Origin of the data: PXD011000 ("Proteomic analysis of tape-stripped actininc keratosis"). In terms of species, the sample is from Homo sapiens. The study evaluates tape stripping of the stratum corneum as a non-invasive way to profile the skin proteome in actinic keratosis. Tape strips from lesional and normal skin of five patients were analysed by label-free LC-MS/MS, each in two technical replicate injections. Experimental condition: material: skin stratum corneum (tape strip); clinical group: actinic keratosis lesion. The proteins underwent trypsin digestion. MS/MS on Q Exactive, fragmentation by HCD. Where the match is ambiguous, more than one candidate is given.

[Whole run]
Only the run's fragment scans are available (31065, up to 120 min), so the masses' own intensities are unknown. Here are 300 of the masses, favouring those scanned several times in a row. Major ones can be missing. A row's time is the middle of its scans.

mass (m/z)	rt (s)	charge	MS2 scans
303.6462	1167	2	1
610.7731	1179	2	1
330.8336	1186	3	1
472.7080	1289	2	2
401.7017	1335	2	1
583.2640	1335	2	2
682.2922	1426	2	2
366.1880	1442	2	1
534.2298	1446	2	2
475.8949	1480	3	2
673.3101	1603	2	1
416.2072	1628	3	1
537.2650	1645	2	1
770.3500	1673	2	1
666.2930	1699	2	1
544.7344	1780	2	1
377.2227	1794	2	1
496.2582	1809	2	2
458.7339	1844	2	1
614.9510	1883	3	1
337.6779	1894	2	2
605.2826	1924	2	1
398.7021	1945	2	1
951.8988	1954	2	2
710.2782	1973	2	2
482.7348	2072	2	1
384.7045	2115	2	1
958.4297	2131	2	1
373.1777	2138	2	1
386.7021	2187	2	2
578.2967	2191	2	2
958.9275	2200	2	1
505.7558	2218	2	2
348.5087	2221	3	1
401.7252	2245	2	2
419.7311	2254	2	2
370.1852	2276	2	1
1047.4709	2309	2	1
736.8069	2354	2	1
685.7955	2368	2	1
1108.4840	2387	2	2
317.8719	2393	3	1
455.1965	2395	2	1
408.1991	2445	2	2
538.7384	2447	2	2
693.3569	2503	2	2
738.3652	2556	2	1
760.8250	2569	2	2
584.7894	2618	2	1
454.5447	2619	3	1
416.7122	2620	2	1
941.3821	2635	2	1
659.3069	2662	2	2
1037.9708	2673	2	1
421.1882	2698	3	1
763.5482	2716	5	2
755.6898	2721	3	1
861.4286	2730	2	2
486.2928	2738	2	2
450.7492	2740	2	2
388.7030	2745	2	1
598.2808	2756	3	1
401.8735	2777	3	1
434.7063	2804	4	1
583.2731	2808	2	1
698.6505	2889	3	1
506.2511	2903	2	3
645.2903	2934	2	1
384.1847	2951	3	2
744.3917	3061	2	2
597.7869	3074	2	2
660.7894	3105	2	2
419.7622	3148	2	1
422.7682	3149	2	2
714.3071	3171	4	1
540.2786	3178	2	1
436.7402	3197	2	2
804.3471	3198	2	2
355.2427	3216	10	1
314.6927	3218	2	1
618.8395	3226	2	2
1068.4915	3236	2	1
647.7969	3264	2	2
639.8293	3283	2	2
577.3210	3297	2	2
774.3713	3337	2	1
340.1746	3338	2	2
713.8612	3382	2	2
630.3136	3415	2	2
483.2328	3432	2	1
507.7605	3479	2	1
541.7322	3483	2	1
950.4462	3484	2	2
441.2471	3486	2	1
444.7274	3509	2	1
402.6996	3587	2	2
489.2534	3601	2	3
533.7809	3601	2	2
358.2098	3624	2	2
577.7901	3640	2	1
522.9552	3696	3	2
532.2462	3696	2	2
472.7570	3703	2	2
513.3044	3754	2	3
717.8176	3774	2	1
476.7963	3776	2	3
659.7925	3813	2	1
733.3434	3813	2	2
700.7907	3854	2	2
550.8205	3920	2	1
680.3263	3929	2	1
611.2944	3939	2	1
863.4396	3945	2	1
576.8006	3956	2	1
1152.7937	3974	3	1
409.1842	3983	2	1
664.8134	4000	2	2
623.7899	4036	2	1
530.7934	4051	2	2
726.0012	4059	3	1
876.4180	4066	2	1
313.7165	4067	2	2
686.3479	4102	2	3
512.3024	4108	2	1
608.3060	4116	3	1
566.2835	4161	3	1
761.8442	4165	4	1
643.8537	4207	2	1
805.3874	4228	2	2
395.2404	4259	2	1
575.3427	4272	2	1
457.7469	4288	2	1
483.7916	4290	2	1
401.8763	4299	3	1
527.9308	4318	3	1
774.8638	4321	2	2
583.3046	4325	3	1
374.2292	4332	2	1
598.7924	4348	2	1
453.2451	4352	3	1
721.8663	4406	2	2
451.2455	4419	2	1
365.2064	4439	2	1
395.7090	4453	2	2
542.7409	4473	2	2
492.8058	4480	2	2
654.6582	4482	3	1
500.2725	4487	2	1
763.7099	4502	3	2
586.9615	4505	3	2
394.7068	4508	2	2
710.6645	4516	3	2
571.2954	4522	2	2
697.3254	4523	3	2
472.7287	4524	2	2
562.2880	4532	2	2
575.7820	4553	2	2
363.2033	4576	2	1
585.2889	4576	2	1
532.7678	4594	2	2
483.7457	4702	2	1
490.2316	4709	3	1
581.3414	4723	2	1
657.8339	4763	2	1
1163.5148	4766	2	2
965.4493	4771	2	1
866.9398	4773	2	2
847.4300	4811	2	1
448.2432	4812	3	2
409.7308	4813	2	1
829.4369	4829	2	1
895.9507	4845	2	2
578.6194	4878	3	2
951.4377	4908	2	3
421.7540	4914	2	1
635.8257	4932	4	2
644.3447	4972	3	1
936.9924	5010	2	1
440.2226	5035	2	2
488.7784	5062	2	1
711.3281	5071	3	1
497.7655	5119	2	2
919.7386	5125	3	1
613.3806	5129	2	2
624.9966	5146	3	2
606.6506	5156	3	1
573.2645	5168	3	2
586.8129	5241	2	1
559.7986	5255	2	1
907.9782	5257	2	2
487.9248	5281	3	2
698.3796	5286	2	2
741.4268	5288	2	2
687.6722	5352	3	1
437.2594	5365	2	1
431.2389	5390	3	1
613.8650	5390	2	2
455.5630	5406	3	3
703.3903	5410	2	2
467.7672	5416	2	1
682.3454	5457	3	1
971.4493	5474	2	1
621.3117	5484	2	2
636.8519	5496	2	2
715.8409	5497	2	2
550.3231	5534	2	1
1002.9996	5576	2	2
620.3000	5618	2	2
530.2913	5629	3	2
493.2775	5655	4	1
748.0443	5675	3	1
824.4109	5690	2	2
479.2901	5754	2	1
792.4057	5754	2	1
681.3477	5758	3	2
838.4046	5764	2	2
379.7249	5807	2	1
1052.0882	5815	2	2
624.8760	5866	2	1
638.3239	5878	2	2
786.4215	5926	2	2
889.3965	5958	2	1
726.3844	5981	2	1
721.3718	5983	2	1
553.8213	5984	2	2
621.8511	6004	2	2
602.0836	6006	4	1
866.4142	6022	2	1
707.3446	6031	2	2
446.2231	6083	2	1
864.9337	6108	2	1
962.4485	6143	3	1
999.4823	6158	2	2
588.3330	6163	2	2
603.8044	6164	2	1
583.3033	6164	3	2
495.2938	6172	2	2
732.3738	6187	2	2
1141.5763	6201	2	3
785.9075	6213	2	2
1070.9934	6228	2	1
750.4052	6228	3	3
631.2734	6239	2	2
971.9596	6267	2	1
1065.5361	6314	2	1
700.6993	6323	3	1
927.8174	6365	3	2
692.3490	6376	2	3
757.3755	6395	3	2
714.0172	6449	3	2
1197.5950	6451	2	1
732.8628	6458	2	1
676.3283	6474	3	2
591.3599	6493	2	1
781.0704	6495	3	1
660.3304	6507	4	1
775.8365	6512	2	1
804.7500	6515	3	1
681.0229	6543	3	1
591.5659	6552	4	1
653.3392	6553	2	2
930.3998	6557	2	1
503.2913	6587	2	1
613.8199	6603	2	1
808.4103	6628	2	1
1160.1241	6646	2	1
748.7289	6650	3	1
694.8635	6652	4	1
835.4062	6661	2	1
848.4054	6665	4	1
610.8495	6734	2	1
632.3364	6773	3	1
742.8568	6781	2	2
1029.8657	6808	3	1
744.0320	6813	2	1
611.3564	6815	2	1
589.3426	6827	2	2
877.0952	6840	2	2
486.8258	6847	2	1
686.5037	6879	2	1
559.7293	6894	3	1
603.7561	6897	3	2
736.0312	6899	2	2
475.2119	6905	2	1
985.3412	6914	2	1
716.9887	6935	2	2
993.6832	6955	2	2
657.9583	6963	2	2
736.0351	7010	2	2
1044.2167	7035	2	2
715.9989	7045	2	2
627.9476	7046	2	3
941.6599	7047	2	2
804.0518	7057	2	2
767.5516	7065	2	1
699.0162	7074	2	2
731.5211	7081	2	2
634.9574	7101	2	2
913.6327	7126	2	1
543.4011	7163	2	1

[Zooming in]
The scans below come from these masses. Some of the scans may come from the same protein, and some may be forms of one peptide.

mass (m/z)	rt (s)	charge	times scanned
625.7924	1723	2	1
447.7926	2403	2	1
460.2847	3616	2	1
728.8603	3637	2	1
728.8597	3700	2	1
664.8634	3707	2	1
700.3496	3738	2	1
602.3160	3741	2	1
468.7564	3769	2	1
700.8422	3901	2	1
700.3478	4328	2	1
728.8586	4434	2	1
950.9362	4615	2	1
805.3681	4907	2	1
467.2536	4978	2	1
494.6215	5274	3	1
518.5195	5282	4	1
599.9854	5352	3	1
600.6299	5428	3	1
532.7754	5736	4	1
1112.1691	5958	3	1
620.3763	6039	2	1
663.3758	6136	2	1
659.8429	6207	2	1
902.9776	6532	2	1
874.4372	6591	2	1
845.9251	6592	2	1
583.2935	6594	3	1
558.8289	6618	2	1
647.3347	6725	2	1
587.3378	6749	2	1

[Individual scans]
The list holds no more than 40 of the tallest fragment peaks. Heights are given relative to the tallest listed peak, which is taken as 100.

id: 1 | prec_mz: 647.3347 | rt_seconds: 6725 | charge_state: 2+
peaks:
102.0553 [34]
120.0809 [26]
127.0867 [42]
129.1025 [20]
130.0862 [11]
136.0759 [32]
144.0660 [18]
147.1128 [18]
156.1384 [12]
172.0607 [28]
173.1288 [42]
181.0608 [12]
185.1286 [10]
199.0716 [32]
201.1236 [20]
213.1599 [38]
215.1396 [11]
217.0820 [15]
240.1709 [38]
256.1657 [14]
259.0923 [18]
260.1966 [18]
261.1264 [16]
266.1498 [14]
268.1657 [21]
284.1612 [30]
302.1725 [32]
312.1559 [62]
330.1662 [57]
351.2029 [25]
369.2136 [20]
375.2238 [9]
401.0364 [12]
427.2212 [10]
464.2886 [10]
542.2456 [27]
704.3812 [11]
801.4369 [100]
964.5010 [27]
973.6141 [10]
Annotated peaks: y1 (147.1128), y2 (260.1966), y3 (375.2238), y6 (704.3812), y7 (801.4369), y8 (964.5010), b2 (217.0820), b3 (330.1662), y1-H2O (129.1025), y1-NH3 (130.0862), b2-H2O (199.0716), b3-H2O (312.1559), a1 (102.0553), a3 (302.1725), internal SL-CO (173.1288), internal SL (201.1236), internal PSLE (427.2212), internal PSLED (542.2456), Imm-Y (136.0759)
Sequences that fit:
#1 [Acetyl]-SSLYPSLEDLK [99%]
Protein: Syntenin-2 (SDCBP2, Q9H190)

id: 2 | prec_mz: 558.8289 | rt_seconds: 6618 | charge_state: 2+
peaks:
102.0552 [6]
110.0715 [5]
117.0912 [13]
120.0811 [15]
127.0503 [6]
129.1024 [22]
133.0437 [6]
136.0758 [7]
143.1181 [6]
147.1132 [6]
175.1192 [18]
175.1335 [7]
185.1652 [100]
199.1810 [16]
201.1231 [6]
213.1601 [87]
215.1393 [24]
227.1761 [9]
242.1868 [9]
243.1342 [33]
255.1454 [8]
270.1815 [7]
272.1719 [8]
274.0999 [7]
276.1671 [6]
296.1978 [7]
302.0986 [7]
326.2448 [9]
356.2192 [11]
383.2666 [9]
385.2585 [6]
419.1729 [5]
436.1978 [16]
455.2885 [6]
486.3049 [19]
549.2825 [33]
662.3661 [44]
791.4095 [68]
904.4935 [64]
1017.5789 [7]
Annotated peaks: y1 (175.1192), y2 (276.1671), y3 (436.1978), y4 (549.2825), y5 (662.3661), y6 (791.4095), y7 (904.4935), y8 (1017.5789), b2 (213.1601), b3 (326.2448), b4 (455.2885), y3-NH3 (419.1729), a2 (185.1652), internal LI-CO (199.1810), internal IE-CO (215.1393), internal LI (227.1761), internal IE (243.1342), internal LIE (356.2192), Imm-E (102.0552), Imm-C(cam) (133.0437)
Sequences that fit:
#1 VLIEILC[Carbamidomethyl]TR [99%]
Protein: Annexin A7 (ANXA7, P20073)

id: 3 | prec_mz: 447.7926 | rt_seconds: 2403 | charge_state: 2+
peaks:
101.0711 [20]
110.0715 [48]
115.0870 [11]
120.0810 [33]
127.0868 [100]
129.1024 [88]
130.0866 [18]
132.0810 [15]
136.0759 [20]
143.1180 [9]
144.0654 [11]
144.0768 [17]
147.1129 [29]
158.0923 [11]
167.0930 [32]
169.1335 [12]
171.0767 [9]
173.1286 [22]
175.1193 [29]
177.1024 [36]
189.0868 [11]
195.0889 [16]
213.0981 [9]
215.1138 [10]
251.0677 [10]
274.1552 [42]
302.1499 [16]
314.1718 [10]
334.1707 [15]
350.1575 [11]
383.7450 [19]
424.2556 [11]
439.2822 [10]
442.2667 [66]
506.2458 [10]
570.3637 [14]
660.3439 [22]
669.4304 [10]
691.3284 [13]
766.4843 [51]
Annotated peaks: y1 (147.1129), y4 (442.2667), y5 (570.3637), y6 (669.4304), y7 (766.4843), y7 2+ (383.7450), y1-H2O (129.1024), y1-NH3 (130.0866), y4-H2O (424.2556), precursor-NH3 2+ (439.2822)
Sequences that fit:
#1 KPVKPPTK [99%]
Protein: Calpastatin (CAST, P20810)

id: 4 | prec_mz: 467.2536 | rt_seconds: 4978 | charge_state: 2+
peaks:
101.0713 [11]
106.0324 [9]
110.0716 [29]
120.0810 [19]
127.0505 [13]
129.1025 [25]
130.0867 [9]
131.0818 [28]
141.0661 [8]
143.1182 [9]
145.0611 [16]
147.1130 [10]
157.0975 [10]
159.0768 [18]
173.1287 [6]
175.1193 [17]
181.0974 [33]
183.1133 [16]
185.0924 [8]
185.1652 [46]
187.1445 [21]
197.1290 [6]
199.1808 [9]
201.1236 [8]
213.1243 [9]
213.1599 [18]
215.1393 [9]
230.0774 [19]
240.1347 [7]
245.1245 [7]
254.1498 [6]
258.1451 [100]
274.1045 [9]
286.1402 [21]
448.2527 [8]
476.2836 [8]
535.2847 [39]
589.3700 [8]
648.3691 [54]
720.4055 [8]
Annotated peaks: y1 (175.1193), y4 (448.2527), y5 (535.2847), y6 (648.3691), b2 (286.1402), y2-NH3 (245.1245), a1 (145.0611), a2 (258.1451)
Sequences that fit:
#1 [Carbamidomethyl]-DLLSSVSR [65%]
Protein: Annexin A7 (ANXA7, P20073), if the peptide is right

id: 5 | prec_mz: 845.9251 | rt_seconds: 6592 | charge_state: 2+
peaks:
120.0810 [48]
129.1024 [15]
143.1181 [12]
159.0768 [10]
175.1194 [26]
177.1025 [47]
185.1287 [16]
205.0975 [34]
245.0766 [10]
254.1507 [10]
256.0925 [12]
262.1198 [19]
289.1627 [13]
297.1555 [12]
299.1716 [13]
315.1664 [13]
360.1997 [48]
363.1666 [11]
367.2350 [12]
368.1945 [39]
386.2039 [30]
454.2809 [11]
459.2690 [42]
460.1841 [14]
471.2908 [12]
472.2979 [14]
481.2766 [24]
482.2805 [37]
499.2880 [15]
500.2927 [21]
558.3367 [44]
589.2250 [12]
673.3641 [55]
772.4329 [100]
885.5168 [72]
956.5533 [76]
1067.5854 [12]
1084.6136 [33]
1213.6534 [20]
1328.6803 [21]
Annotated peaks: y1 (175.1194), y2 (289.1627), y3 (360.1997), y4 (459.2690), y5 (558.3367), y6 (673.3641), y7 (772.4329), y8 (885.5168), y9 (956.5533), y10 (1084.6136), y11 (1213.6534), y12 (1328.6803), b2 (205.0975), b3 (262.1198), b4 (363.1666), y10-NH3 (1067.5854), b5-H2O (460.1841), b6-H2O (589.2250), a2 (177.1025), internal GT (159.0768), internal AI (185.1287), internal DE (245.0766), Imm-F (120.0810)
Sequences that fit:
#1 GFGTDEQAIVDVVANR [99%]
Protein: Annexin A7 (ANXA7, P20073)

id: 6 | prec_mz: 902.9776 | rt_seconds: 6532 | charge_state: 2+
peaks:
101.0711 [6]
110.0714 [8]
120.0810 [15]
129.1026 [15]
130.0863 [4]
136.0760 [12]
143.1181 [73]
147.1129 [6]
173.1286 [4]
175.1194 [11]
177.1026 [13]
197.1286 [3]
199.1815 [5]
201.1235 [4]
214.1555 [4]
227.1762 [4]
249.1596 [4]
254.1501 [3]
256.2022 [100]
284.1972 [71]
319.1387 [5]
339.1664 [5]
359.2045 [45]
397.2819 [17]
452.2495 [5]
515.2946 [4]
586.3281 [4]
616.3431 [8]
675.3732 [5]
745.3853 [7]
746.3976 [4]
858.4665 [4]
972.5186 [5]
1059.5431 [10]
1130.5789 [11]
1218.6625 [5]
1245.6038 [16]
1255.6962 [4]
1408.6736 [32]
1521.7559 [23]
Annotated peaks: y1 (175.1194), y3 (359.2045), y5 (515.2946), y6 (616.3431), y7 (745.3853), y8 (858.4665), y9 (972.5186), y10 (1059.5431), y11 (1130.5789), y12 (1245.6038), y13 (1408.6736), y14 (1521.7559), b2 (284.1972), b3 (397.2819), b5 (675.3732), a1 (143.1181), a2 (256.2022), internal VP (197.1286), internal LI-CO (199.1815), internal LI (227.1762), internal GVP (254.1501), Imm-Y (136.0760)
Sequences that fit:
#1 [Carbamidomethyl]-LLIYDASNLETGVPSR [70%]
Protein: Immunoglobulin kappa variable 1-33 (IGKV1-33, P01594), if the peptide is right

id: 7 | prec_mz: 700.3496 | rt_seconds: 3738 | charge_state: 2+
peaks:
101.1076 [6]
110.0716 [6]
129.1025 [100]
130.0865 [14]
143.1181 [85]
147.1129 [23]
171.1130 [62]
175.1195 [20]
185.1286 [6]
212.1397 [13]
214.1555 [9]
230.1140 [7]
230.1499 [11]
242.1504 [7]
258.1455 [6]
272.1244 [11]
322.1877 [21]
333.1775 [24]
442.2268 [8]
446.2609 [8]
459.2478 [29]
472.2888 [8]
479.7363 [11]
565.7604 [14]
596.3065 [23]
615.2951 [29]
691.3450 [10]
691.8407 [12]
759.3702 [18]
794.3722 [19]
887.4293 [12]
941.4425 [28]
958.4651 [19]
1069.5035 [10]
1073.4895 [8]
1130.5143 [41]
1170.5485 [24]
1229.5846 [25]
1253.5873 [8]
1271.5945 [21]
Annotated peaks: y1 (175.1195), y2 (322.1877), y3 (459.2478), y4 (596.3065), y5 (759.3702), y6 (887.4293), y7 (958.4651), y7 2+ (479.7363), y8 (1073.4895), y9 (1130.5143), y9 2+ (565.7604), y10 (1229.5846), y10 2+ (615.2951), b2 (171.1130), b5 (442.2268), b9 (941.4425), a2 (143.1181), precursor-H2O 2+ (691.3450), precursor-NH3 2+ (691.8407), internal VGD (272.1244), Imm-H (110.0716)
Sequences that fit:
#1 AVVGDAQYHHFR [99%]
Protein: Galectin-7 (LGALS7, P47929)

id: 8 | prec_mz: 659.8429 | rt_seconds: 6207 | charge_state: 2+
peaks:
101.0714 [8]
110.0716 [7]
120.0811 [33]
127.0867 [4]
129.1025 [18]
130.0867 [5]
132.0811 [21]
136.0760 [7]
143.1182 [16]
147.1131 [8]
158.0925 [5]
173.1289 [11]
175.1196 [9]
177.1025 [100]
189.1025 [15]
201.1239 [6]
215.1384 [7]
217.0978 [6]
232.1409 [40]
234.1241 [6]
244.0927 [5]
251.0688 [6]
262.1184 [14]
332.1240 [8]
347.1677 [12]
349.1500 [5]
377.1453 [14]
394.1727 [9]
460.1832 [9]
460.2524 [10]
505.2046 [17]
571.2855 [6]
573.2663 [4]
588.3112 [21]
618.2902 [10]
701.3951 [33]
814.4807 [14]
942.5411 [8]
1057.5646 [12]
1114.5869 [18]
Annotated peaks: y1 (175.1196), y2 (232.1409), y3 (347.1677), y4 (460.2524), y5 (588.3112), y6 (701.3951), y7 (814.4807), y8 (942.5411), y9 (1057.5646), y10 (1114.5869), b2 (262.1184), b3 (377.1453), b4 (505.2046), b5 (618.2902), y1-NH3 (158.0925), y5-NH3 (571.2855), a1 (177.1025), a2 (234.1241), a3 (349.1500), internal DQ (244.0927), Imm-Q (101.0714), Imm-F (120.0811)
Sequences that fit:
#1 [Carbamidomethyl]-FGDQLLQIDGR [90%]
Protein: Syntenin-2 (SDCBP2, Q9H190)

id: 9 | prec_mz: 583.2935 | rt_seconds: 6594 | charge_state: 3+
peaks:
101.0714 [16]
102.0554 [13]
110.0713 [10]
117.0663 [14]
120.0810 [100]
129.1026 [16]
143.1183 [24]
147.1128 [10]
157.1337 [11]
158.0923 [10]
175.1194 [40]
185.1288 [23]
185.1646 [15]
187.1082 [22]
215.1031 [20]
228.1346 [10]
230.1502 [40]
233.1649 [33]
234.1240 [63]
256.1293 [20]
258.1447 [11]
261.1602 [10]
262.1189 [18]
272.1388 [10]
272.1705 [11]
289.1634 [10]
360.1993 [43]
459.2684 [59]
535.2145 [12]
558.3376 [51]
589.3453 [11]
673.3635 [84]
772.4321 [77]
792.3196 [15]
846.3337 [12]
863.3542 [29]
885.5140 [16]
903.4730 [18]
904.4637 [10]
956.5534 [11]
Against scan 5, the neutral mass is about 57.02 Da heavier. Shared peaks include scan 5's y2, y3, y4, y5, y6, y7, y8 and y9. Shifted by that mass: that scan's b2 to 262.1189.
Annotated peaks: y1 (175.1194), y2 (289.1634), y3 (360.1993), y4 (459.2684), y5 (558.3376), y6 (673.3635), y7 (772.4321), y8 (885.5140), y9 (956.5534), b2 (262.1189), b5 (535.2145), b7 (792.3196), b8 (863.3542), y1-NH3 (158.0923), y2-NH3 (272.1388), b8-NH3 (846.3337), a2 (234.1240), internal AI-CO (157.1337), internal AI (185.1288), internal VD-CO (187.1082), internal VD (215.1031), Imm-Q (101.0714), Imm-E (102.0554), Imm-F (120.0810)
Sequences that fit:
#1 [Carbamidomethyl]-GFGTDEQAIVDVVANR [60%]
Protein: Annexin A7 (ANXA7, P20073), if the peptide is right

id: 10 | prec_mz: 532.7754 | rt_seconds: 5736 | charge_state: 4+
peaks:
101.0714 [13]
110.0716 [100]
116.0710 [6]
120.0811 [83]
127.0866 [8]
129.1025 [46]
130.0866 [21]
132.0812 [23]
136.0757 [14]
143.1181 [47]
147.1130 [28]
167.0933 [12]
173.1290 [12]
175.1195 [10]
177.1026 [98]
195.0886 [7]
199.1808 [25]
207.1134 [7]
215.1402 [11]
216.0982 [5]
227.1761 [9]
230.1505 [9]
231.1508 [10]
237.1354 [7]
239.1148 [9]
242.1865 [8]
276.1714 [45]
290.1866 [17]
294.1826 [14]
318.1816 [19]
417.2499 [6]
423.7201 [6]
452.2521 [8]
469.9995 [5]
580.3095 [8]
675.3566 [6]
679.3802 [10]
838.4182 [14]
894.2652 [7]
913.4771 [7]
Annotated peaks: y1 (147.1130), y2 (294.1826), y4 (452.2521), y5 (580.3095), y6 (679.3802), y8 (913.4771), y1-H2O (129.1025), y1-NH3 (130.0866), a1 (177.1026), a2 (276.1714), internal HG-CO (167.0933), internal HG (195.0886), internal QS (216.0982), internal VH (237.1354), internal HT (239.1148), Imm-Q (101.0714), Imm-H (110.0716), Imm-F (120.0811)
Sequences that fit:
#1 [Carbamidomethyl]-FVHTSVHGVGHSFVQSAFK [15%]
#2 FVHTSVHGVGH[Carbamidomethyl]SFVQSAFK [5%]
#3 FVHTSVH[Carbamidomethyl]GVGHSFVQSAFK [5%]
#4 FVH[Carbamidomethyl]TSVHGVGHSFVQSAFK [5%]
The site of the modification is ambiguous.
Protein: Phosphopentomutase (PGM2, Q96G03), if the peptide is right

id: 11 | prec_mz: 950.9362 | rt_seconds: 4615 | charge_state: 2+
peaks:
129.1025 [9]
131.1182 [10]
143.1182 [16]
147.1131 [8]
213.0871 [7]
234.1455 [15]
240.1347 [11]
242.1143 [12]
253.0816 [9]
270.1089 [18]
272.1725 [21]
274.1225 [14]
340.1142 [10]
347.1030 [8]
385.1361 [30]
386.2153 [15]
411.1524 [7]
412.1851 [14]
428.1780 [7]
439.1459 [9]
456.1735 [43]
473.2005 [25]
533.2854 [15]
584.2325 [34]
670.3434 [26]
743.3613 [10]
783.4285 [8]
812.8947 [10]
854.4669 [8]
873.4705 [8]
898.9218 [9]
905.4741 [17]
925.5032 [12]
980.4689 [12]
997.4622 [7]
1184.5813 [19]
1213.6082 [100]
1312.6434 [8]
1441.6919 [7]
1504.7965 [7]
Annotated peaks: y2 (272.1725), y3 (386.2153), y4 (533.2854), y5 (670.3434), y6 (783.4285), y7 (854.4669), y8 (925.5032), y11 (1184.5813), y12 (1312.6434), y13 (1441.6919), b2 (274.1225), internal C[Carbamidomethyl]GE (347.1030)
Sequences that fit:
#1 LC[Carbamidomethyl]GEEQGSDAALHFNPR [99%]
Protein: Galectin-7 (LGALS7, P47929)

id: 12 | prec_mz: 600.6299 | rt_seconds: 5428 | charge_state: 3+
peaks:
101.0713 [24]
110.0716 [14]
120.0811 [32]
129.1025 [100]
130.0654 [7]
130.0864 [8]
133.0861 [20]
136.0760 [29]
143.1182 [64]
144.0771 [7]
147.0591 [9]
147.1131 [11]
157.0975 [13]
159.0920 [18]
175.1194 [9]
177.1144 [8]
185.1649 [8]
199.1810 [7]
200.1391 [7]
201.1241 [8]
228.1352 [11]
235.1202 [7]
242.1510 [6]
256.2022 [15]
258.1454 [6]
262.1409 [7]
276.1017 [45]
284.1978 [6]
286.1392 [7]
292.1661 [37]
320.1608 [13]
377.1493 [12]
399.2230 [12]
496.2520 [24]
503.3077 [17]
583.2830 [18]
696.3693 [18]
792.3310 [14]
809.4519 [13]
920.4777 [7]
Annotated peaks: y1 (147.1131), y2 (262.1409), y4 (496.2520), y5 (583.2830), y6 (696.3693), y7 (809.4519), b1 (157.0975), b2 (320.1608), b6 (792.3310), y1-NH3 (130.0864), y8-NH3 (920.4777), a1 (129.1025), a2 (292.1661), internal IS (201.1241), internal PH (235.1202), internal QI (242.1510), Imm-Q (101.0713), Imm-H (110.0716), Imm-Y (136.0760), Imm-W (159.0920)
Sequences that fit:
#1 [Carbamidomethyl]-VYWDNGAQIISPHDK [90%]
Protein: Phosphopentomutase (PGM2, Q96G03)

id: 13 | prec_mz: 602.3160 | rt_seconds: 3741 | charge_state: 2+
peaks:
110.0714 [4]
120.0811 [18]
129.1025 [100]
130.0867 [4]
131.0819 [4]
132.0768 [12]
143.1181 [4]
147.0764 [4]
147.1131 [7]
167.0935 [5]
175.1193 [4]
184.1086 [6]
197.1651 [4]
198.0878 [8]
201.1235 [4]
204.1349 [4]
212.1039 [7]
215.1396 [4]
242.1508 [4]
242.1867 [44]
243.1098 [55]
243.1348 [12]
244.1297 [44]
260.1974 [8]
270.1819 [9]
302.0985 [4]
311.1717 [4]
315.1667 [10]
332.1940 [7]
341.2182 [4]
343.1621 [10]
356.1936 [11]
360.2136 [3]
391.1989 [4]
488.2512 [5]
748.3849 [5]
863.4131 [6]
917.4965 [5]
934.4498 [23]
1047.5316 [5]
Annotated peaks: y1 (147.1131), y3 (332.1940), y7 (748.3849), y8 (863.4131), y9 (934.4498), y10 (1047.5316), b2 (270.1819), b3 (341.2182), y1-NH3 (130.0867), y3-NH3 (315.1667), a1 (129.1025), a2 (242.1867), internal SL (201.1235), internal LE-CO (215.1396), internal LE (243.1348)
Sequences that fit:
#1 [Carbamidomethyl]-VLADSSLEGQK [90%]
Protein: Isoform 2 of Serpin B12 (SERPINB12, Q96P63-2)

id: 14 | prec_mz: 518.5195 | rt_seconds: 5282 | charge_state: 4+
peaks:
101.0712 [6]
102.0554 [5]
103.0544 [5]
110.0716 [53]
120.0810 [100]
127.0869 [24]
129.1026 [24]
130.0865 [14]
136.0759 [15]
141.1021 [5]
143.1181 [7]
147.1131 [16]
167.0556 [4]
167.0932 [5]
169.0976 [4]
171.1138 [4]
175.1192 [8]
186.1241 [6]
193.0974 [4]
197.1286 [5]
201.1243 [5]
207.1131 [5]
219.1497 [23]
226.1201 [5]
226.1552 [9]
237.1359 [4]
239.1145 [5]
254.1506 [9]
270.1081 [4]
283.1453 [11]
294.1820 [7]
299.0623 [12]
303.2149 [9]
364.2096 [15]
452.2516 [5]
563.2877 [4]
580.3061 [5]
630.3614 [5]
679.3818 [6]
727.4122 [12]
Annotated peaks: y1 (147.1131), y2 (294.1820), y4 (452.2516), y5 (580.3061), y6 (679.3818), y16 3+ (563.2877), y1-H2O (129.1026), y1-NH3 (130.0865), a2 (219.1497), internal VH (237.1359), internal HT (239.1145), Imm-Q (101.0712), Imm-H (110.0716), Imm-F (120.0810)
Sequences that fit:
#1 FVHTSVHGVGHSFVQSAFK [90%]
Protein: Phosphopentomutase (PGM2, Q96G03)

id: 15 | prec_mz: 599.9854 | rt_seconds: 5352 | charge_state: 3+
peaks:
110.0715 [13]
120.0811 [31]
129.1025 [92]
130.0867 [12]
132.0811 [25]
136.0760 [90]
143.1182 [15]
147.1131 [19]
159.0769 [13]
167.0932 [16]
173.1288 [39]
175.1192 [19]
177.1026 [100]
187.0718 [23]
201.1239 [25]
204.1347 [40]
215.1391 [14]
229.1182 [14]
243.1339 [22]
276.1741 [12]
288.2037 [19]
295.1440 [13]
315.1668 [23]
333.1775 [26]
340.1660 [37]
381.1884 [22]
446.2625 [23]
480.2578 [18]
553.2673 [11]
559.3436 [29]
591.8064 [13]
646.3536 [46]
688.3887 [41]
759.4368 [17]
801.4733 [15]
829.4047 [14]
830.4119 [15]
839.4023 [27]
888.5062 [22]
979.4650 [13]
Annotated peaks: y1 (147.1131), y2 (204.1347), y3 (333.1775), y3 2+ (167.0932), y4 (446.2625), y5 (559.3436), y6 (688.3887), y7 (801.4733), y8 (888.5062), b3 (381.1884), b4 (480.2578), b9 (839.4023), y1-NH3 (130.0867), y3-H2O (315.1668), b11-H2O (979.4650), a1 (129.1025), internal TG (159.0769), internal SL-CO (173.1288), internal EG (187.0718), internal SL (201.1239), internal LE-CO (215.1391), internal LE (243.1339), Imm-H (110.0715)
Sequences that fit:
#1 [Carbamidomethyl]-VSHVSTGGGASLELLEGK [40%]
#2 VSH[Carbamidomethyl]VSTGGGASLELLEGK [35%]
The site of the modification is ambiguous.
Protein: Phosphoglycerate kinase 1 (PGK1, P00558) (or a close relative), if the peptide is right

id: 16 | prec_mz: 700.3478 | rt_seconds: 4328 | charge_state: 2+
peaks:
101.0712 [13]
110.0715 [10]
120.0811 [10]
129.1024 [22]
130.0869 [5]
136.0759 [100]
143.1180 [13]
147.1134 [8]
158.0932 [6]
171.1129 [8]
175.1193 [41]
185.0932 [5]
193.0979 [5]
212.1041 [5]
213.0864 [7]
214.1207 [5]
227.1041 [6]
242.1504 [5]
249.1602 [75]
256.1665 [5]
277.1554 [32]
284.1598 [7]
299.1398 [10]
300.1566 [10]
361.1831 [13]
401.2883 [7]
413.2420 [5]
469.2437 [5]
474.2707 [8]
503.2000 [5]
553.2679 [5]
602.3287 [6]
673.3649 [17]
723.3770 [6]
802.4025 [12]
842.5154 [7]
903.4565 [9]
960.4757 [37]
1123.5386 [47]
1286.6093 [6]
Annotated peaks: y1 (175.1193), y3 (361.1831), y4 (474.2707), y5 (602.3287), y6 (673.3649), y7 (802.4025), y8 (903.4565), y9 (960.4757), y10 (1123.5386), y11 (1286.6093), b2 (277.1554), y1-NH3 (158.0932), y10-H2O 2+ (553.2679), a2 (249.1602), internal IG-CO (143.1180), internal IG (171.1129), internal QI (242.1504), internal IGE (300.1566), Imm-Q (101.0712), Imm-Y (136.0759)
Sequences that fit:
#1 IYYGTEAQIGER [99%]
Protein: Protein-glutamine gamma-glutamyltransferase K (TGM1, P22735)

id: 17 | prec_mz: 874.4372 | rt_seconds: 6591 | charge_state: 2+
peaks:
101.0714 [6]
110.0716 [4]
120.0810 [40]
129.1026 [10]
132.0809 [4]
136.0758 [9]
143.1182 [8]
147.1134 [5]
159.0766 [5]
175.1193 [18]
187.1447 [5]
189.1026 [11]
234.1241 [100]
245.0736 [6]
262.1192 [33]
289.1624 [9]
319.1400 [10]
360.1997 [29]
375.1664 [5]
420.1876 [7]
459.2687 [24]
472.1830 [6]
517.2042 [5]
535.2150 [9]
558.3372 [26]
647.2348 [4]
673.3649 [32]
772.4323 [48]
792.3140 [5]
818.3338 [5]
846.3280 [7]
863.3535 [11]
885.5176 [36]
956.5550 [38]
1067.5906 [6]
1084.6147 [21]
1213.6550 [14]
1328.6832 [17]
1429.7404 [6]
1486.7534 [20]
Relative to scan 5, the neutral mass is about 57.02 Da heavier. Recurring here: scan 5's y5, y6, y7, y8, y9, y10, y11 and y12. Shifted by that mass: that scan's b2 to 262.1192, b3 to 319.1400, b4 to 420.1876.
Annotated peaks: y1 (175.1193), y2 (289.1624), y3 (360.1997), y4 (459.2687), y5 (558.3372), y6 (673.3649), y7 (772.4323), y8 (885.5176), y9 (956.5550), y10 (1084.6147), y11 (1213.6550), y12 (1328.6832), y13 (1429.7404), y14 (1486.7534), b2 (262.1192), b3 (319.1400), b4 (420.1876), b5 (535.2150), b7 (792.3140), b8 (863.3535), y10-NH3 (1067.5906), b5-H2O (517.2042), b8-NH3 (846.3280), a2 (234.1241), internal GT (159.0766), Imm-Q (101.0714), Imm-F (120.0810)
Sequences that fit:
#1 [Carbamidomethyl]-GFGTDEQAIVDVVANR [60%]
Protein: Annexin A7 (ANXA7, P20073), if the peptide is right

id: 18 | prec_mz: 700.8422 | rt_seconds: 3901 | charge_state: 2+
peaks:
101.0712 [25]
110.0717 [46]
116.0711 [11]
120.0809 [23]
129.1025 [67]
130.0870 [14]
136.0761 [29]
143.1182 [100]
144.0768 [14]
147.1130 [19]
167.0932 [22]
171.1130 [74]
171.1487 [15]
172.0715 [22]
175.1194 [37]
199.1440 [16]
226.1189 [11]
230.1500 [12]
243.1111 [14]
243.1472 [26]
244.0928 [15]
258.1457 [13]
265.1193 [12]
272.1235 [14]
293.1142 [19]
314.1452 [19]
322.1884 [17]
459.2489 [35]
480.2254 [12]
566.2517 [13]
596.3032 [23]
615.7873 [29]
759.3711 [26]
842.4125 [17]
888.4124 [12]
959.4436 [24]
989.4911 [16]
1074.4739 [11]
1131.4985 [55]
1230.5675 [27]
Against scan 7, the neutral mass is about 0.99 Da heavier. Recurring here: scan 7's b2, y1, y2, y3, y4 and y5. Shifted by that mass, divided by the ion's charge: that scan's y6 to 888.4124, y7 to 959.4436, y7 2+ to 480.2254, y8 to 1074.4739, y9 to 1131.4985.
Annotated peaks: y1 (175.1194), y2 (322.1884), y3 (459.2489), y4 (596.3032), y5 (759.3711), y6 (888.4124), y7 (959.4436), y7 2+ (480.2254), y8 (1074.4739), y9 (1131.4985), y9 2+ (566.2517), y10 (1230.5675), y10 2+ (615.7873), b2 (171.1130), a2 (143.1182), internal VV-CO (171.1487), internal VV (199.1440), internal GDA (244.0928), internal Q[Deamidated]Y-CO (265.1193), internal VGD (272.1235), internal Q[Deamidated]Y (293.1142), Imm-H (110.0717), Imm-F (120.0809), Imm-Y (136.0761)
Sequences that fit:
#1 AVVGDAQ[Deamidated]YHHFR [99%]
Protein: Galectin-7 (LGALS7, P47929)

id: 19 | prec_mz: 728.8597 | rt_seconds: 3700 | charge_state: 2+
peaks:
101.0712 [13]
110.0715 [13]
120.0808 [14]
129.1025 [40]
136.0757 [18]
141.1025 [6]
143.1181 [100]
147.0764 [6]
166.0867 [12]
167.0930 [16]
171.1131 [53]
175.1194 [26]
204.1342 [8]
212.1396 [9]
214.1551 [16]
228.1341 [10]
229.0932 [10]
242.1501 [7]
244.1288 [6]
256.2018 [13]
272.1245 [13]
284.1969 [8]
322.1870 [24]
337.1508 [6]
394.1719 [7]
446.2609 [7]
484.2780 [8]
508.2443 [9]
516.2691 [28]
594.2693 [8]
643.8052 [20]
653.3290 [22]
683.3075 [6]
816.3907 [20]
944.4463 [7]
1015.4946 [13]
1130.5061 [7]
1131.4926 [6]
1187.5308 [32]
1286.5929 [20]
Against scan 7, this peptide measures about 57.02 Da heavier. Shared peaks include that scan's b2, y1 and y2. Shifted by that mass: scan 7's y3 to 516.2691, y4 to 653.3290, y5 to 816.3907, y6 to 944.4463, y7 to 1015.4946.
Annotated peaks: y1 (175.1194), y2 (322.1870), y3 (516.2691), y4 (653.3290), y5 (816.3907), y6 (944.4463), y7 (1015.4946), y7 2+ (508.2443), y8 (1130.5061), y9 (1187.5308), y9 2+ (594.2693), y10 (1286.5929), y10 2+ (643.8052), b2 (171.1131), a2 (143.1181), internal VGD (272.1245), Imm-Q (101.0712), Imm-H (110.0715), Imm-F (120.0808), Imm-Y (136.0757)
Sequences that fit:
#1 AVVGDAQYHH[Carbamidomethyl]FR [85%]
Protein: Galectin-7 (LGALS7, P47929)

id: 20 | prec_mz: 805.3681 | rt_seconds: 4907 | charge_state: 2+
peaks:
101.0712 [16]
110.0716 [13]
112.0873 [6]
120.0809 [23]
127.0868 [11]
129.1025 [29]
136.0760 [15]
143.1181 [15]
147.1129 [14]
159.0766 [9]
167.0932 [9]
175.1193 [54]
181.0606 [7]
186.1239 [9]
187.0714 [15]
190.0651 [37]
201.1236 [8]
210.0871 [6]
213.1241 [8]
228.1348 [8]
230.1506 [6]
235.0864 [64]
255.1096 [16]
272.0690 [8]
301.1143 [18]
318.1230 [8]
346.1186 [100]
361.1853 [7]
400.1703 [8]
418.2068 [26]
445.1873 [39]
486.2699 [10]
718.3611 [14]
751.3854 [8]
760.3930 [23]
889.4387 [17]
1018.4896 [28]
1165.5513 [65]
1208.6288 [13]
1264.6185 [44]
Annotated peaks: y1 (175.1193), y3 (361.1853), y4 (418.2068), y7 (760.3930), y8 (889.4387), y9 (1018.4896), y10 (1165.5513), y11 (1264.6185), b2 (346.1186), b3 (445.1873), a1 (190.0651), a2 (318.1230), internal GE-CO (159.0766), internal GE (187.0714), internal QV (228.1348), Imm-Q (101.0712), Imm-R-NH3 (112.0873), Imm-F (120.0809)
Sequences that fit:
#1 [Carbamidomethyl]-C[Carbamidomethyl]QVFEETQIGGER [70%]
Protein: T-complex protein 1 subunit eta (CCT7, Q99832), if the peptide is right

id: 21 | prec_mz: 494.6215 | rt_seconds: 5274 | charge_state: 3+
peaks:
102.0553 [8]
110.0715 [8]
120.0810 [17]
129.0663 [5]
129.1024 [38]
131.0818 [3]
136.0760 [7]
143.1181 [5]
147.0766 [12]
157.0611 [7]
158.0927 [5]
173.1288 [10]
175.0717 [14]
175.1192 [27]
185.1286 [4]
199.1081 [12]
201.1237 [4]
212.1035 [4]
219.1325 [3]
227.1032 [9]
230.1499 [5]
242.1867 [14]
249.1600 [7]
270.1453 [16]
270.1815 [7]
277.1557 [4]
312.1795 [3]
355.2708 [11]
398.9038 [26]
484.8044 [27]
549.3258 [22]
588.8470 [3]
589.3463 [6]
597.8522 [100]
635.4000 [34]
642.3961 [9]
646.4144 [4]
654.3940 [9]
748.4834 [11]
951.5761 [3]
Annotated peaks: y1 (175.1192), y6 (642.3961), y9 2+ (484.8044), y10 2+ (549.3258), y11 2+ (597.8522), y11 3+ (398.9038), y12 2+ (654.3940), b2 (175.0717), y1-NH3 (158.0927), y9-NH3 (951.5761), y11-H2O 2+ (588.8470), b2-H2O (157.0611), b3-H2O (270.1453), a2 (147.0766), internal SL-CO (173.1288), internal PE-CO (199.1081), internal SL (201.1237), internal PE (227.1032), Imm-E (102.0553)
Sequences that fit:
#1 SSLPEGIRPGTVLR [90%]
Protein: Galectin-7 (LGALS7, P47929)

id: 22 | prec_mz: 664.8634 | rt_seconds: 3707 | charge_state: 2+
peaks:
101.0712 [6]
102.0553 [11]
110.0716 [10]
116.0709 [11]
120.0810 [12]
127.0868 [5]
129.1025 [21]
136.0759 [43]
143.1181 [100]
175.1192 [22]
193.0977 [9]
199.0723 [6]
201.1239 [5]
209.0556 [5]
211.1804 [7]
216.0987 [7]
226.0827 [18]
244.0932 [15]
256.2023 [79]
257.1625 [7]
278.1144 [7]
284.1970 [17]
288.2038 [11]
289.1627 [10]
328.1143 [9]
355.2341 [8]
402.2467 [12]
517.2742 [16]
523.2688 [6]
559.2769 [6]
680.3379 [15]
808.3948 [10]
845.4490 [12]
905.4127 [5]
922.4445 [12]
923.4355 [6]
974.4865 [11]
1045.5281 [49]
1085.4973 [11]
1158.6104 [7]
Annotated peaks: y1 (175.1192), y2 (288.2038), y7 (845.4490), y8 (974.4865), y9 (1045.5281), y9 2+ (523.2688), y10 (1158.6104), b2 (284.1970), b3 (355.2341), a1 (143.1181), a2 (256.2023), Imm-E (102.0553)
Sequences that fit:
#1 [Carbamidomethyl]-LIAEGNKEELR [70%]
Protein: Phosphopentomutase (PGM2, Q96G03), if the peptide is right

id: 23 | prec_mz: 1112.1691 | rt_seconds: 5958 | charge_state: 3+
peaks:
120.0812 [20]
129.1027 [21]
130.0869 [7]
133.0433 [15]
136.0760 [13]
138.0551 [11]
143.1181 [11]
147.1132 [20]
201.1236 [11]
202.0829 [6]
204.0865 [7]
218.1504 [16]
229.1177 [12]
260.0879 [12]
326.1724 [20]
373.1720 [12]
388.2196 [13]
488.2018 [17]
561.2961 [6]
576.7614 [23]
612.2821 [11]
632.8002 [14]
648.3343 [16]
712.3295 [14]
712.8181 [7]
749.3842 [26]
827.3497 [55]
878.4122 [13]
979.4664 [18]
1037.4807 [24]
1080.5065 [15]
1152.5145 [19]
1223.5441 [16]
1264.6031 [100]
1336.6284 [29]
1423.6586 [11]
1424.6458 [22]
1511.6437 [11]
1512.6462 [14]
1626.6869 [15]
Annotated peaks: y1 (147.1132), y2 (218.1504), y5 (561.2961), y6 (648.3343), y7 (749.3842), y8 (878.4122), y9 (979.4664), y10 (1080.5065), y12 (1264.6031), y12 2+ (632.8002), y13 (1424.6458), y13 2+ (712.8181), y14 (1511.6437), y15 (1626.6869), b6 (712.3295), b7 (827.3497), b9 (1037.4807), b10 (1152.5145), b10 2+ (576.7614), b11 (1223.5441), b11 2+ (612.2821), b12 (1336.6284), b13 (1423.6586), y1-H2O (129.1027), y1-NH3 (130.0869), y2-NH3 (201.1236), internal ID (229.1177), internal SGD (260.0879), internal DPI (326.1724), internal LSGD (373.1720), Imm-C(cam) (133.0433), y14 13C (1512.6462)
Sequences that fit:
#1 [Carbamidomethyl]-KPADDQDPIDALSGDLDSC[Carbamidomethyl]PSTTETSQNTAK [50%]
#2 KPADD[Carbamidomethyl]QDPIDALSGDLDSC[Carbamidomethyl]PSTTETSQNTAK [5%]
#3 KPAD[Carbamidomethyl]DQDPIDALSGDLDSC[Carbamidomethyl]PSTTETSQNTAK [5%]
The site of the modification is ambiguous.
Protein: Calpastatin (CAST, P20810), if the peptide is right

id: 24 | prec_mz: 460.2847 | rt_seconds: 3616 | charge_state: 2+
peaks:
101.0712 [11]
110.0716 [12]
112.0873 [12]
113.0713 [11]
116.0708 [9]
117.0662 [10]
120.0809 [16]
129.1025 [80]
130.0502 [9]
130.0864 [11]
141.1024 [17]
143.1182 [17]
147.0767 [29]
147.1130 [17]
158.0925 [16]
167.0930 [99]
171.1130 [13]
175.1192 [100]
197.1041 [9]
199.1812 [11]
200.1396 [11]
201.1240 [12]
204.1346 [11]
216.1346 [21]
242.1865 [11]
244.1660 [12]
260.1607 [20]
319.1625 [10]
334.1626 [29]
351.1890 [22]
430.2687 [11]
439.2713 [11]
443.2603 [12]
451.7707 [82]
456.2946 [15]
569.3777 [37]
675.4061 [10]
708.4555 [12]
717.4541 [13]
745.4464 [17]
Annotated peaks: y1 (175.1192), y4 (456.2946), y5 (569.3777), b2 (351.1890), b6 (745.4464), y1-NH3 (158.0925), y4-NH3 (439.2713), y6-NH3 (708.4555), b2-NH3 (334.1626), a1 (167.0930), a6 (717.4541), precursor-NH3 2+ (451.7707), Imm-H (110.0716), Imm-R-NH3 (112.0873)
Sequences that fit:
#1 [Carbamidomethyl]-HRLPLAR [40%]
#2 H[Carbamidomethyl]RLPLAR [15%]
The site of the modification is ambiguous.
Protein: Galectin-7 (LGALS7, P47929), if the peptide is right

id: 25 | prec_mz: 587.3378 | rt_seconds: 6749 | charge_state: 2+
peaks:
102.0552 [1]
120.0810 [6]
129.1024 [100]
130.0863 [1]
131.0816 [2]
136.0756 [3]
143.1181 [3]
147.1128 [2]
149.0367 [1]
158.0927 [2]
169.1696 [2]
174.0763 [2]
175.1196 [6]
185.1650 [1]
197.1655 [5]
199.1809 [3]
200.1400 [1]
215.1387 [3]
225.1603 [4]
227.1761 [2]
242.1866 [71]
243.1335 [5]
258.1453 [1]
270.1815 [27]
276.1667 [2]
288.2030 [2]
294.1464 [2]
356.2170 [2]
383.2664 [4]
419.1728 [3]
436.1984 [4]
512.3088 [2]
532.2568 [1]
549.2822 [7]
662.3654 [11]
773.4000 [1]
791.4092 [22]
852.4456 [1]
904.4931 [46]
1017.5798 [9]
Compared with scan 2, the neutral mass is about 57.02 Da heavier. Recurring here: that scan's y1, y2, y3, y4, y5, y6, y7 and y8. Moved by the same mass: that scan's b2 to 270.1815, b3 to 383.2664, b4 to 512.3088.
Annotated peaks: y1 (175.1196), y2 (276.1667), y3 (436.1984), y4 (549.2822), y5 (662.3654), y6 (791.4092), y7 (904.4931), y8 (1017.5798), b2 (270.1815), b3 (383.2664), b4 (512.3088), y1-NH3 (158.0927), y3-NH3 (419.1728), y4-NH3 (532.2568), y6-H2O (773.4000), a1 (129.1024), a2 (242.1866), internal LI-CO (199.1809), internal IE-CO (215.1387), internal LI (227.1761), internal IE (243.1335), internal LIE (356.2170), Imm-E (102.0552)
Sequences that fit:
#1 [Carbamidomethyl]-VLIEILC[Carbamidomethyl]TR [85%]
Protein: Annexin A7 (ANXA7, P20073)

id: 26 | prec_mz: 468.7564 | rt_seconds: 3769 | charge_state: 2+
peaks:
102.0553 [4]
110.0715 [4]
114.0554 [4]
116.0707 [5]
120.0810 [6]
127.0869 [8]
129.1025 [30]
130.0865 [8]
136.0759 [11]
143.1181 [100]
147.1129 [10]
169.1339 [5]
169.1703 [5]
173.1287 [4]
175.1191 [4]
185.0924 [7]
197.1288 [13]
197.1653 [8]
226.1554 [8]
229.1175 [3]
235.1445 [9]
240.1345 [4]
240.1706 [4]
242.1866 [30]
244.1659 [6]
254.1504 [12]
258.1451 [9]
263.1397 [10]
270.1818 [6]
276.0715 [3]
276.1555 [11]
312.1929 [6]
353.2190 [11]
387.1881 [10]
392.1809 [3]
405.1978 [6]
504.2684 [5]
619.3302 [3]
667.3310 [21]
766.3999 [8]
Annotated peaks: y1 (147.1129), y2 (276.1555), y3 (405.1978), y4 (504.2684), y5 (667.3310), y6 (766.3999), b2 (270.1818), y1-H2O (129.1025), y1-NH3 (130.0865), y2-H2O (258.1451), y3-H2O (387.1881), a1 (143.1181), a2 (242.1866), internal VE (229.1175), internal VY-CO (235.1445), internal VY (263.1397), internal YVE (392.1809), Imm-E (102.0553), Imm-Y (136.0759)
Sequences that fit:
#1 [Carbamidomethyl]-IVYVEEK [85%]
Protein: Protein-glutamine gamma-glutamyltransferase K (TGM1, P22735)

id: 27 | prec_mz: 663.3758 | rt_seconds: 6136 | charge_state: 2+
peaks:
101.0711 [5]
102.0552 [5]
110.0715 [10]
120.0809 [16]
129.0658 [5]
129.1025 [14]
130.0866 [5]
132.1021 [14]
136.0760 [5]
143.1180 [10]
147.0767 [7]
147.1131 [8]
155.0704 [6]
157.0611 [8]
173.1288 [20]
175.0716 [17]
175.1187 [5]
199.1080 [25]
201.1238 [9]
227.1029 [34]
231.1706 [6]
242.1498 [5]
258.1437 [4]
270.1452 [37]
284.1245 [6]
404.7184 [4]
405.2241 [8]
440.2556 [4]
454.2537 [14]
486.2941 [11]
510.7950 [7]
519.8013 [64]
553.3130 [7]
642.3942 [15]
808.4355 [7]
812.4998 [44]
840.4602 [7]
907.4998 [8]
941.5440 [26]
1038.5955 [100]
Relative to scan 21, the neutral mass is about 156.11 Da lighter. Recurring here: scan 21's b2. Shifted by that mass, divided by the ion's charge: scan 21's y6 to 486.2941 (y5 here), y11 2+ to 519.8013 (y10 2+ here).
Annotated peaks: y1 (132.1021), y2 (231.1706), y5 (486.2941), y6 (642.3942), y8 (812.4998), y9 (941.5440), y10 (1038.5955), y10 2+ (519.8013), b2 (175.0716), b8 (840.4602), y10-H2O 2+ (510.7950), b2-H2O (157.0611), b3-H2O (270.1452), a2 (147.0767), internal SL-CO (173.1288), internal PE-CO (199.1080), internal SL (201.1238), internal PE (227.1029), internal GTV (258.1437), internal PEG (284.1245), internal PEGIR (553.3130), Imm-E (102.0552)
Sequences that fit:
#1 SSLPEGIRPGTVL [99%]
Protein: Galectin-7 (LGALS7, P47929)

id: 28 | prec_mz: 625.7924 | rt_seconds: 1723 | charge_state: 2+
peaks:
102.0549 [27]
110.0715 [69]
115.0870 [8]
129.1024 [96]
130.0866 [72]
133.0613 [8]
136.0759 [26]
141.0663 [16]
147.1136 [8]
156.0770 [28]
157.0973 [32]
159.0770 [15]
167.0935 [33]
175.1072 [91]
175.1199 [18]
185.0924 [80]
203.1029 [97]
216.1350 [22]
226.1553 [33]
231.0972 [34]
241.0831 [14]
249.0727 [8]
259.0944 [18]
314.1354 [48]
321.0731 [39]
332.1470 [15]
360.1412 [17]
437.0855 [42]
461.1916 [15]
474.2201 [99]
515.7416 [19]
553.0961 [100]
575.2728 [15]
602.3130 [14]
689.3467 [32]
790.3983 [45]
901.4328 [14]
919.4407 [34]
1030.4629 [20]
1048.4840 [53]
Annotated peaks: y2 (249.0727), y4 (474.2201), y5 (602.3130), y6 (689.3467), y7 (790.3983), y8 (919.4407), y9 (1048.4840), y10 2+ (575.2728), b2 (203.1029), b3 (332.1470), b4 (461.1916), y3-NH3 (360.1412), y8-H2O (901.4328), y9-H2O (1030.4629), y9-H2O 2+ (515.7416), b2-H2O (185.0924), b3-H2O (314.1354), a2 (175.1072), internal SK (216.1350), internal KP (226.1553), internal TE (231.0972), internal EE-H2O (241.0831), internal EE (259.0944), Imm-E (102.0549)
Sequences that fit:
#1 TTEETSKPKDD [99%]
Protein: Calpastatin (CAST, P20810)

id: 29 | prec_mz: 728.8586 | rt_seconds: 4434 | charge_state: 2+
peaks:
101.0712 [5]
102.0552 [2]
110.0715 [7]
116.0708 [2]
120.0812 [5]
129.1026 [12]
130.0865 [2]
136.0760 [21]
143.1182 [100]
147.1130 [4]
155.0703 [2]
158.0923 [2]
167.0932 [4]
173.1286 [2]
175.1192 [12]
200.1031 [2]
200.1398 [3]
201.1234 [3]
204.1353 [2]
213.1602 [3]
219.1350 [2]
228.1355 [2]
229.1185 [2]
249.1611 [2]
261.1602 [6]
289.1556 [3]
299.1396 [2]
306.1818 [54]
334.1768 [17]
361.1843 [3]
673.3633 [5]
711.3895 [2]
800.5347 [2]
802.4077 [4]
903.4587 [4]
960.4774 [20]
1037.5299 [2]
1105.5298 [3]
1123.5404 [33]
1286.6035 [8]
Compared with scan 16, the neutral mass is about 57.02 Da heavier. Recurring here: that scan's y1, y3, y6, y7, y8, y9, y10 and y11. Moved by the same mass: scan 16's b2 to 334.1768.
Annotated peaks: y1 (175.1192), y3 (361.1843), y6 (673.3633), y7 (802.4077), y8 (903.4587), y9 (960.4774), y10 (1123.5404), y11 (1286.6035), b2 (334.1768), y1-NH3 (158.0923), y10-H2O (1105.5298), a1 (143.1182), a2 (306.1818), internal AQ (200.1031), Imm-Q (101.0712), Imm-E (102.0552), Imm-Y (136.0760)
Sequences that fit:
#1 [Carbamidomethyl]-IYYGTEAQIGER [85%]
Protein: Protein-glutamine gamma-glutamyltransferase K (TGM1, P22735)

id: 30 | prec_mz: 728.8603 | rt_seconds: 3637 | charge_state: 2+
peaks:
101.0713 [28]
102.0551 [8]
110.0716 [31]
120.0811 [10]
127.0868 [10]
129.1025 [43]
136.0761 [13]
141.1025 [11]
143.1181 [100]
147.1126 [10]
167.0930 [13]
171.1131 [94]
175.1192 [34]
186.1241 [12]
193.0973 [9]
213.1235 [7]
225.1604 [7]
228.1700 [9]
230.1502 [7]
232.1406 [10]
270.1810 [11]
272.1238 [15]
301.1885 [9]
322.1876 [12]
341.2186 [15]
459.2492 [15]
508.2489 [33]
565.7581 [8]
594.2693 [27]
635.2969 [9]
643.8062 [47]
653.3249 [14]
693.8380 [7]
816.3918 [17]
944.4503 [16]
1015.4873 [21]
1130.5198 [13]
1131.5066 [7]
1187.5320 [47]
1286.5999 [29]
The same precursor as scan 19. A modification may sit on another residue here, which would move the fragments between the two sites. The peaks in common include that scan's y6, y7, y7 2+, y8, y9, y9 2+, y10 and y10 2+.
Annotated peaks: y1 (175.1192), y2 (322.1876), y3 (459.2492), y4 (653.3249), y5 (816.3918), y6 (944.4503), y7 (1015.4873), y7 2+ (508.2489), y8 (1130.5198), y8 2+ (565.7581), y9 (1187.5320), y9 2+ (594.2693), y10 (1286.5999), y10 2+ (643.8062), b2 (171.1131), b3 (270.1810), y10-NH3 2+ (635.2969), a2 (143.1181), internal VGD (272.1238), Imm-Q (101.0713), Imm-H (110.0716), Imm-F (120.0811), Imm-Y (136.0761)
Sequences that fit:
#1 AVVGDAQYH[Carbamidomethyl]HFR [75%]
Protein: Galectin-7 (LGALS7, P47929), if the peptide is right

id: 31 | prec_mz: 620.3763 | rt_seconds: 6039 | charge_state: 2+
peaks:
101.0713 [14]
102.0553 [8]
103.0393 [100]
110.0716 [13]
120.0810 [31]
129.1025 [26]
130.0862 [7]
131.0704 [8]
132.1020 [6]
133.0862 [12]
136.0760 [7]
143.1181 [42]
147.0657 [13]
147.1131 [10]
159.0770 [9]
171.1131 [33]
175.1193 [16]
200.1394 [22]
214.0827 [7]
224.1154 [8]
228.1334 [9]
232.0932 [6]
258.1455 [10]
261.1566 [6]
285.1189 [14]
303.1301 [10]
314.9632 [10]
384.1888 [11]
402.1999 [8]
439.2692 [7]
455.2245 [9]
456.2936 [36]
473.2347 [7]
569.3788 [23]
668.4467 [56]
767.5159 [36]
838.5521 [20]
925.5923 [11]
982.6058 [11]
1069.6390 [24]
Annotated peaks: y1 (175.1193), y4 (456.2936), y5 (569.3788), y6 (668.4467), y7 (767.5159), y8 (838.5521), y9 (925.5923), y10 (982.6058), y11 (1069.6390), b2 (171.1131), b3 (258.1455), b5 (402.1999), b6 (473.2347), y4-NH3 (439.2692), b5-H2O (384.1888), b6-H2O (455.2245), a2 (143.1181), internal AS (159.0770), internal SGS-H2O (214.0827), internal SGS (232.0932), internal ASGS (303.1301)
Sequences that fit:
#1 VASGSAVVLPLAR [99%]
Protein: Interferon alpha-inducible protein 27, mitochondrial (IFI27, P40305)

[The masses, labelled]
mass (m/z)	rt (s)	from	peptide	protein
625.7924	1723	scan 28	TTEETSKPKDD	CAST
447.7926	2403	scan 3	KPVKPPTK	CAST
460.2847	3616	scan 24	[Carbamidomethyl]-HRLPLAR (only a guess)	LGALS7, if the peptide is right
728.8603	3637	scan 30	AVVGDAQYH[Carbamidomethyl]HFR (uncertain)	LGALS7, if the peptide is right
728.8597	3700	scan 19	AVVGDAQYHH[Carbamidomethyl]FR	LGALS7
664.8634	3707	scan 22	[Carbamidomethyl]-LIAEGNKEELR (uncertain)	PGM2, if the peptide is right
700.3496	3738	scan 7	AVVGDAQYHHFR	LGALS7
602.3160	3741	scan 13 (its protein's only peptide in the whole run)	[Carbamidomethyl]-VLADSSLEGQK	SERPINB12 (rests on one peptide)
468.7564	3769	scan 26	[Carbamidomethyl]-IVYVEEK	TGM1
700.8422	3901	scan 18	AVVGDAQ[Deamidated]YHHFR	LGALS7
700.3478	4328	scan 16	IYYGTEAQIGER	TGM1
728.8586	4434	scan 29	[Carbamidomethyl]-IYYGTEAQIGER	TGM1
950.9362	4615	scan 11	LC[Carbamidomethyl]GEEQGSDAALHFNPR	LGALS7
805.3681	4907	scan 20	[Carbamidomethyl]-C[Carbamidomethyl]QVFEETQIGGER (uncertain)	CCT7, if the peptide is right
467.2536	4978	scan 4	[Carbamidomethyl]-DLLSSVSR (uncertain)	ANXA7, if the peptide is right
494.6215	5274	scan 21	SSLPEGIRPGTVLR	LGALS7
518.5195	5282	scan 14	FVHTSVHGVGHSFVQSAFK	PGM2
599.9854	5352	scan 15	[Carbamidomethyl]-VSHVSTGGGASLELLEGK (only a guess)	PGK1 (or a close relative), if the peptide is right
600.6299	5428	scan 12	[Carbamidomethyl]-VYWDNGAQIISPHDK	PGM2
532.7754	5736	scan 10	[Carbamidomethyl]-FVHTSVHGVGHSFVQSAFK (only a guess)	PGM2, if the peptide is right
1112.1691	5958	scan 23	[Carbamidomethyl]-KPADDQDPIDALSGDLDSC[Carbamidomethyl]PSTTETSQNTAK (uncertain)	CAST, if the peptide is right
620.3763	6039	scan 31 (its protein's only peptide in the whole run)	VASGSAVVLPLAR	IFI27 (rests on one peptide)
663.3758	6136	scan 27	SSLPEGIRPGTVL	LGALS7
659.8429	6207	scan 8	[Carbamidomethyl]-FGDQLLQIDGR	SDCBP2
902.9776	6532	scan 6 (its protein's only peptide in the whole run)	[Carbamidomethyl]-LLIYDASNLETGVPSR (uncertain)	IGKV1-33, if the peptide is right (rests on one peptide)
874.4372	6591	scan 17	[Carbamidomethyl]-GFGTDEQAIVDVVANR (uncertain)	ANXA7, if the peptide is right
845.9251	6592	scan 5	GFGTDEQAIVDVVANR	ANXA7
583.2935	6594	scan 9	[Carbamidomethyl]-GFGTDEQAIVDVVANR (uncertain)	ANXA7, if the peptide is right
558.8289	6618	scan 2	VLIEILC[Carbamidomethyl]TR	ANXA7
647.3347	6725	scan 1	[Acetyl]-SSLYPSLEDLK	SDCBP2
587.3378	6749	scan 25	[Carbamidomethyl]-VLIEILC[Carbamidomethyl]TR	ANXA7

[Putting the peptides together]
- Scans 1 and 8: 2 peptides of Syntenin-2 (SDCBP2, Q9H190). These scans cover residues 2-12 and 148-158 of its 292 residues.
- Scans 2, 5 and 25: 2 peptides of Annexin A7 (ANXA7, P20073). These scans cover residues 200-215 and 279-287 of its 488 residues. Scans 4, 9 and 17 may belong here too.
- Scans 3 and 28: 2 peptides of Calpastatin (CAST, P20810). These scans cover residues 629-636 and 698-708 of its 708 residues. Scan 23 may belong here too.
- Scans 7, 11, 18, 19, 21 and 27: 4 peptides of Galectin-7 (LGALS7, P47929). These scans cover residues 8-21, 38-54 and 100-111 of its 136 residues. Scans 24 and 30 may belong here too.
- Scans 12 and 14: 2 peptides of Phosphopentomutase (PGM2, Q96G03). These scans cover residues 176-190 and 250-268 of its 612 residues. Scans 10 and 22 may belong here too.
- Scans 16, 26 and 29: 2 peptides of Protein-glutamine gamma-glutamyltransferase K (TGM1, P22735). These scans cover residues 275-286 and 515-521 of its 817 residues.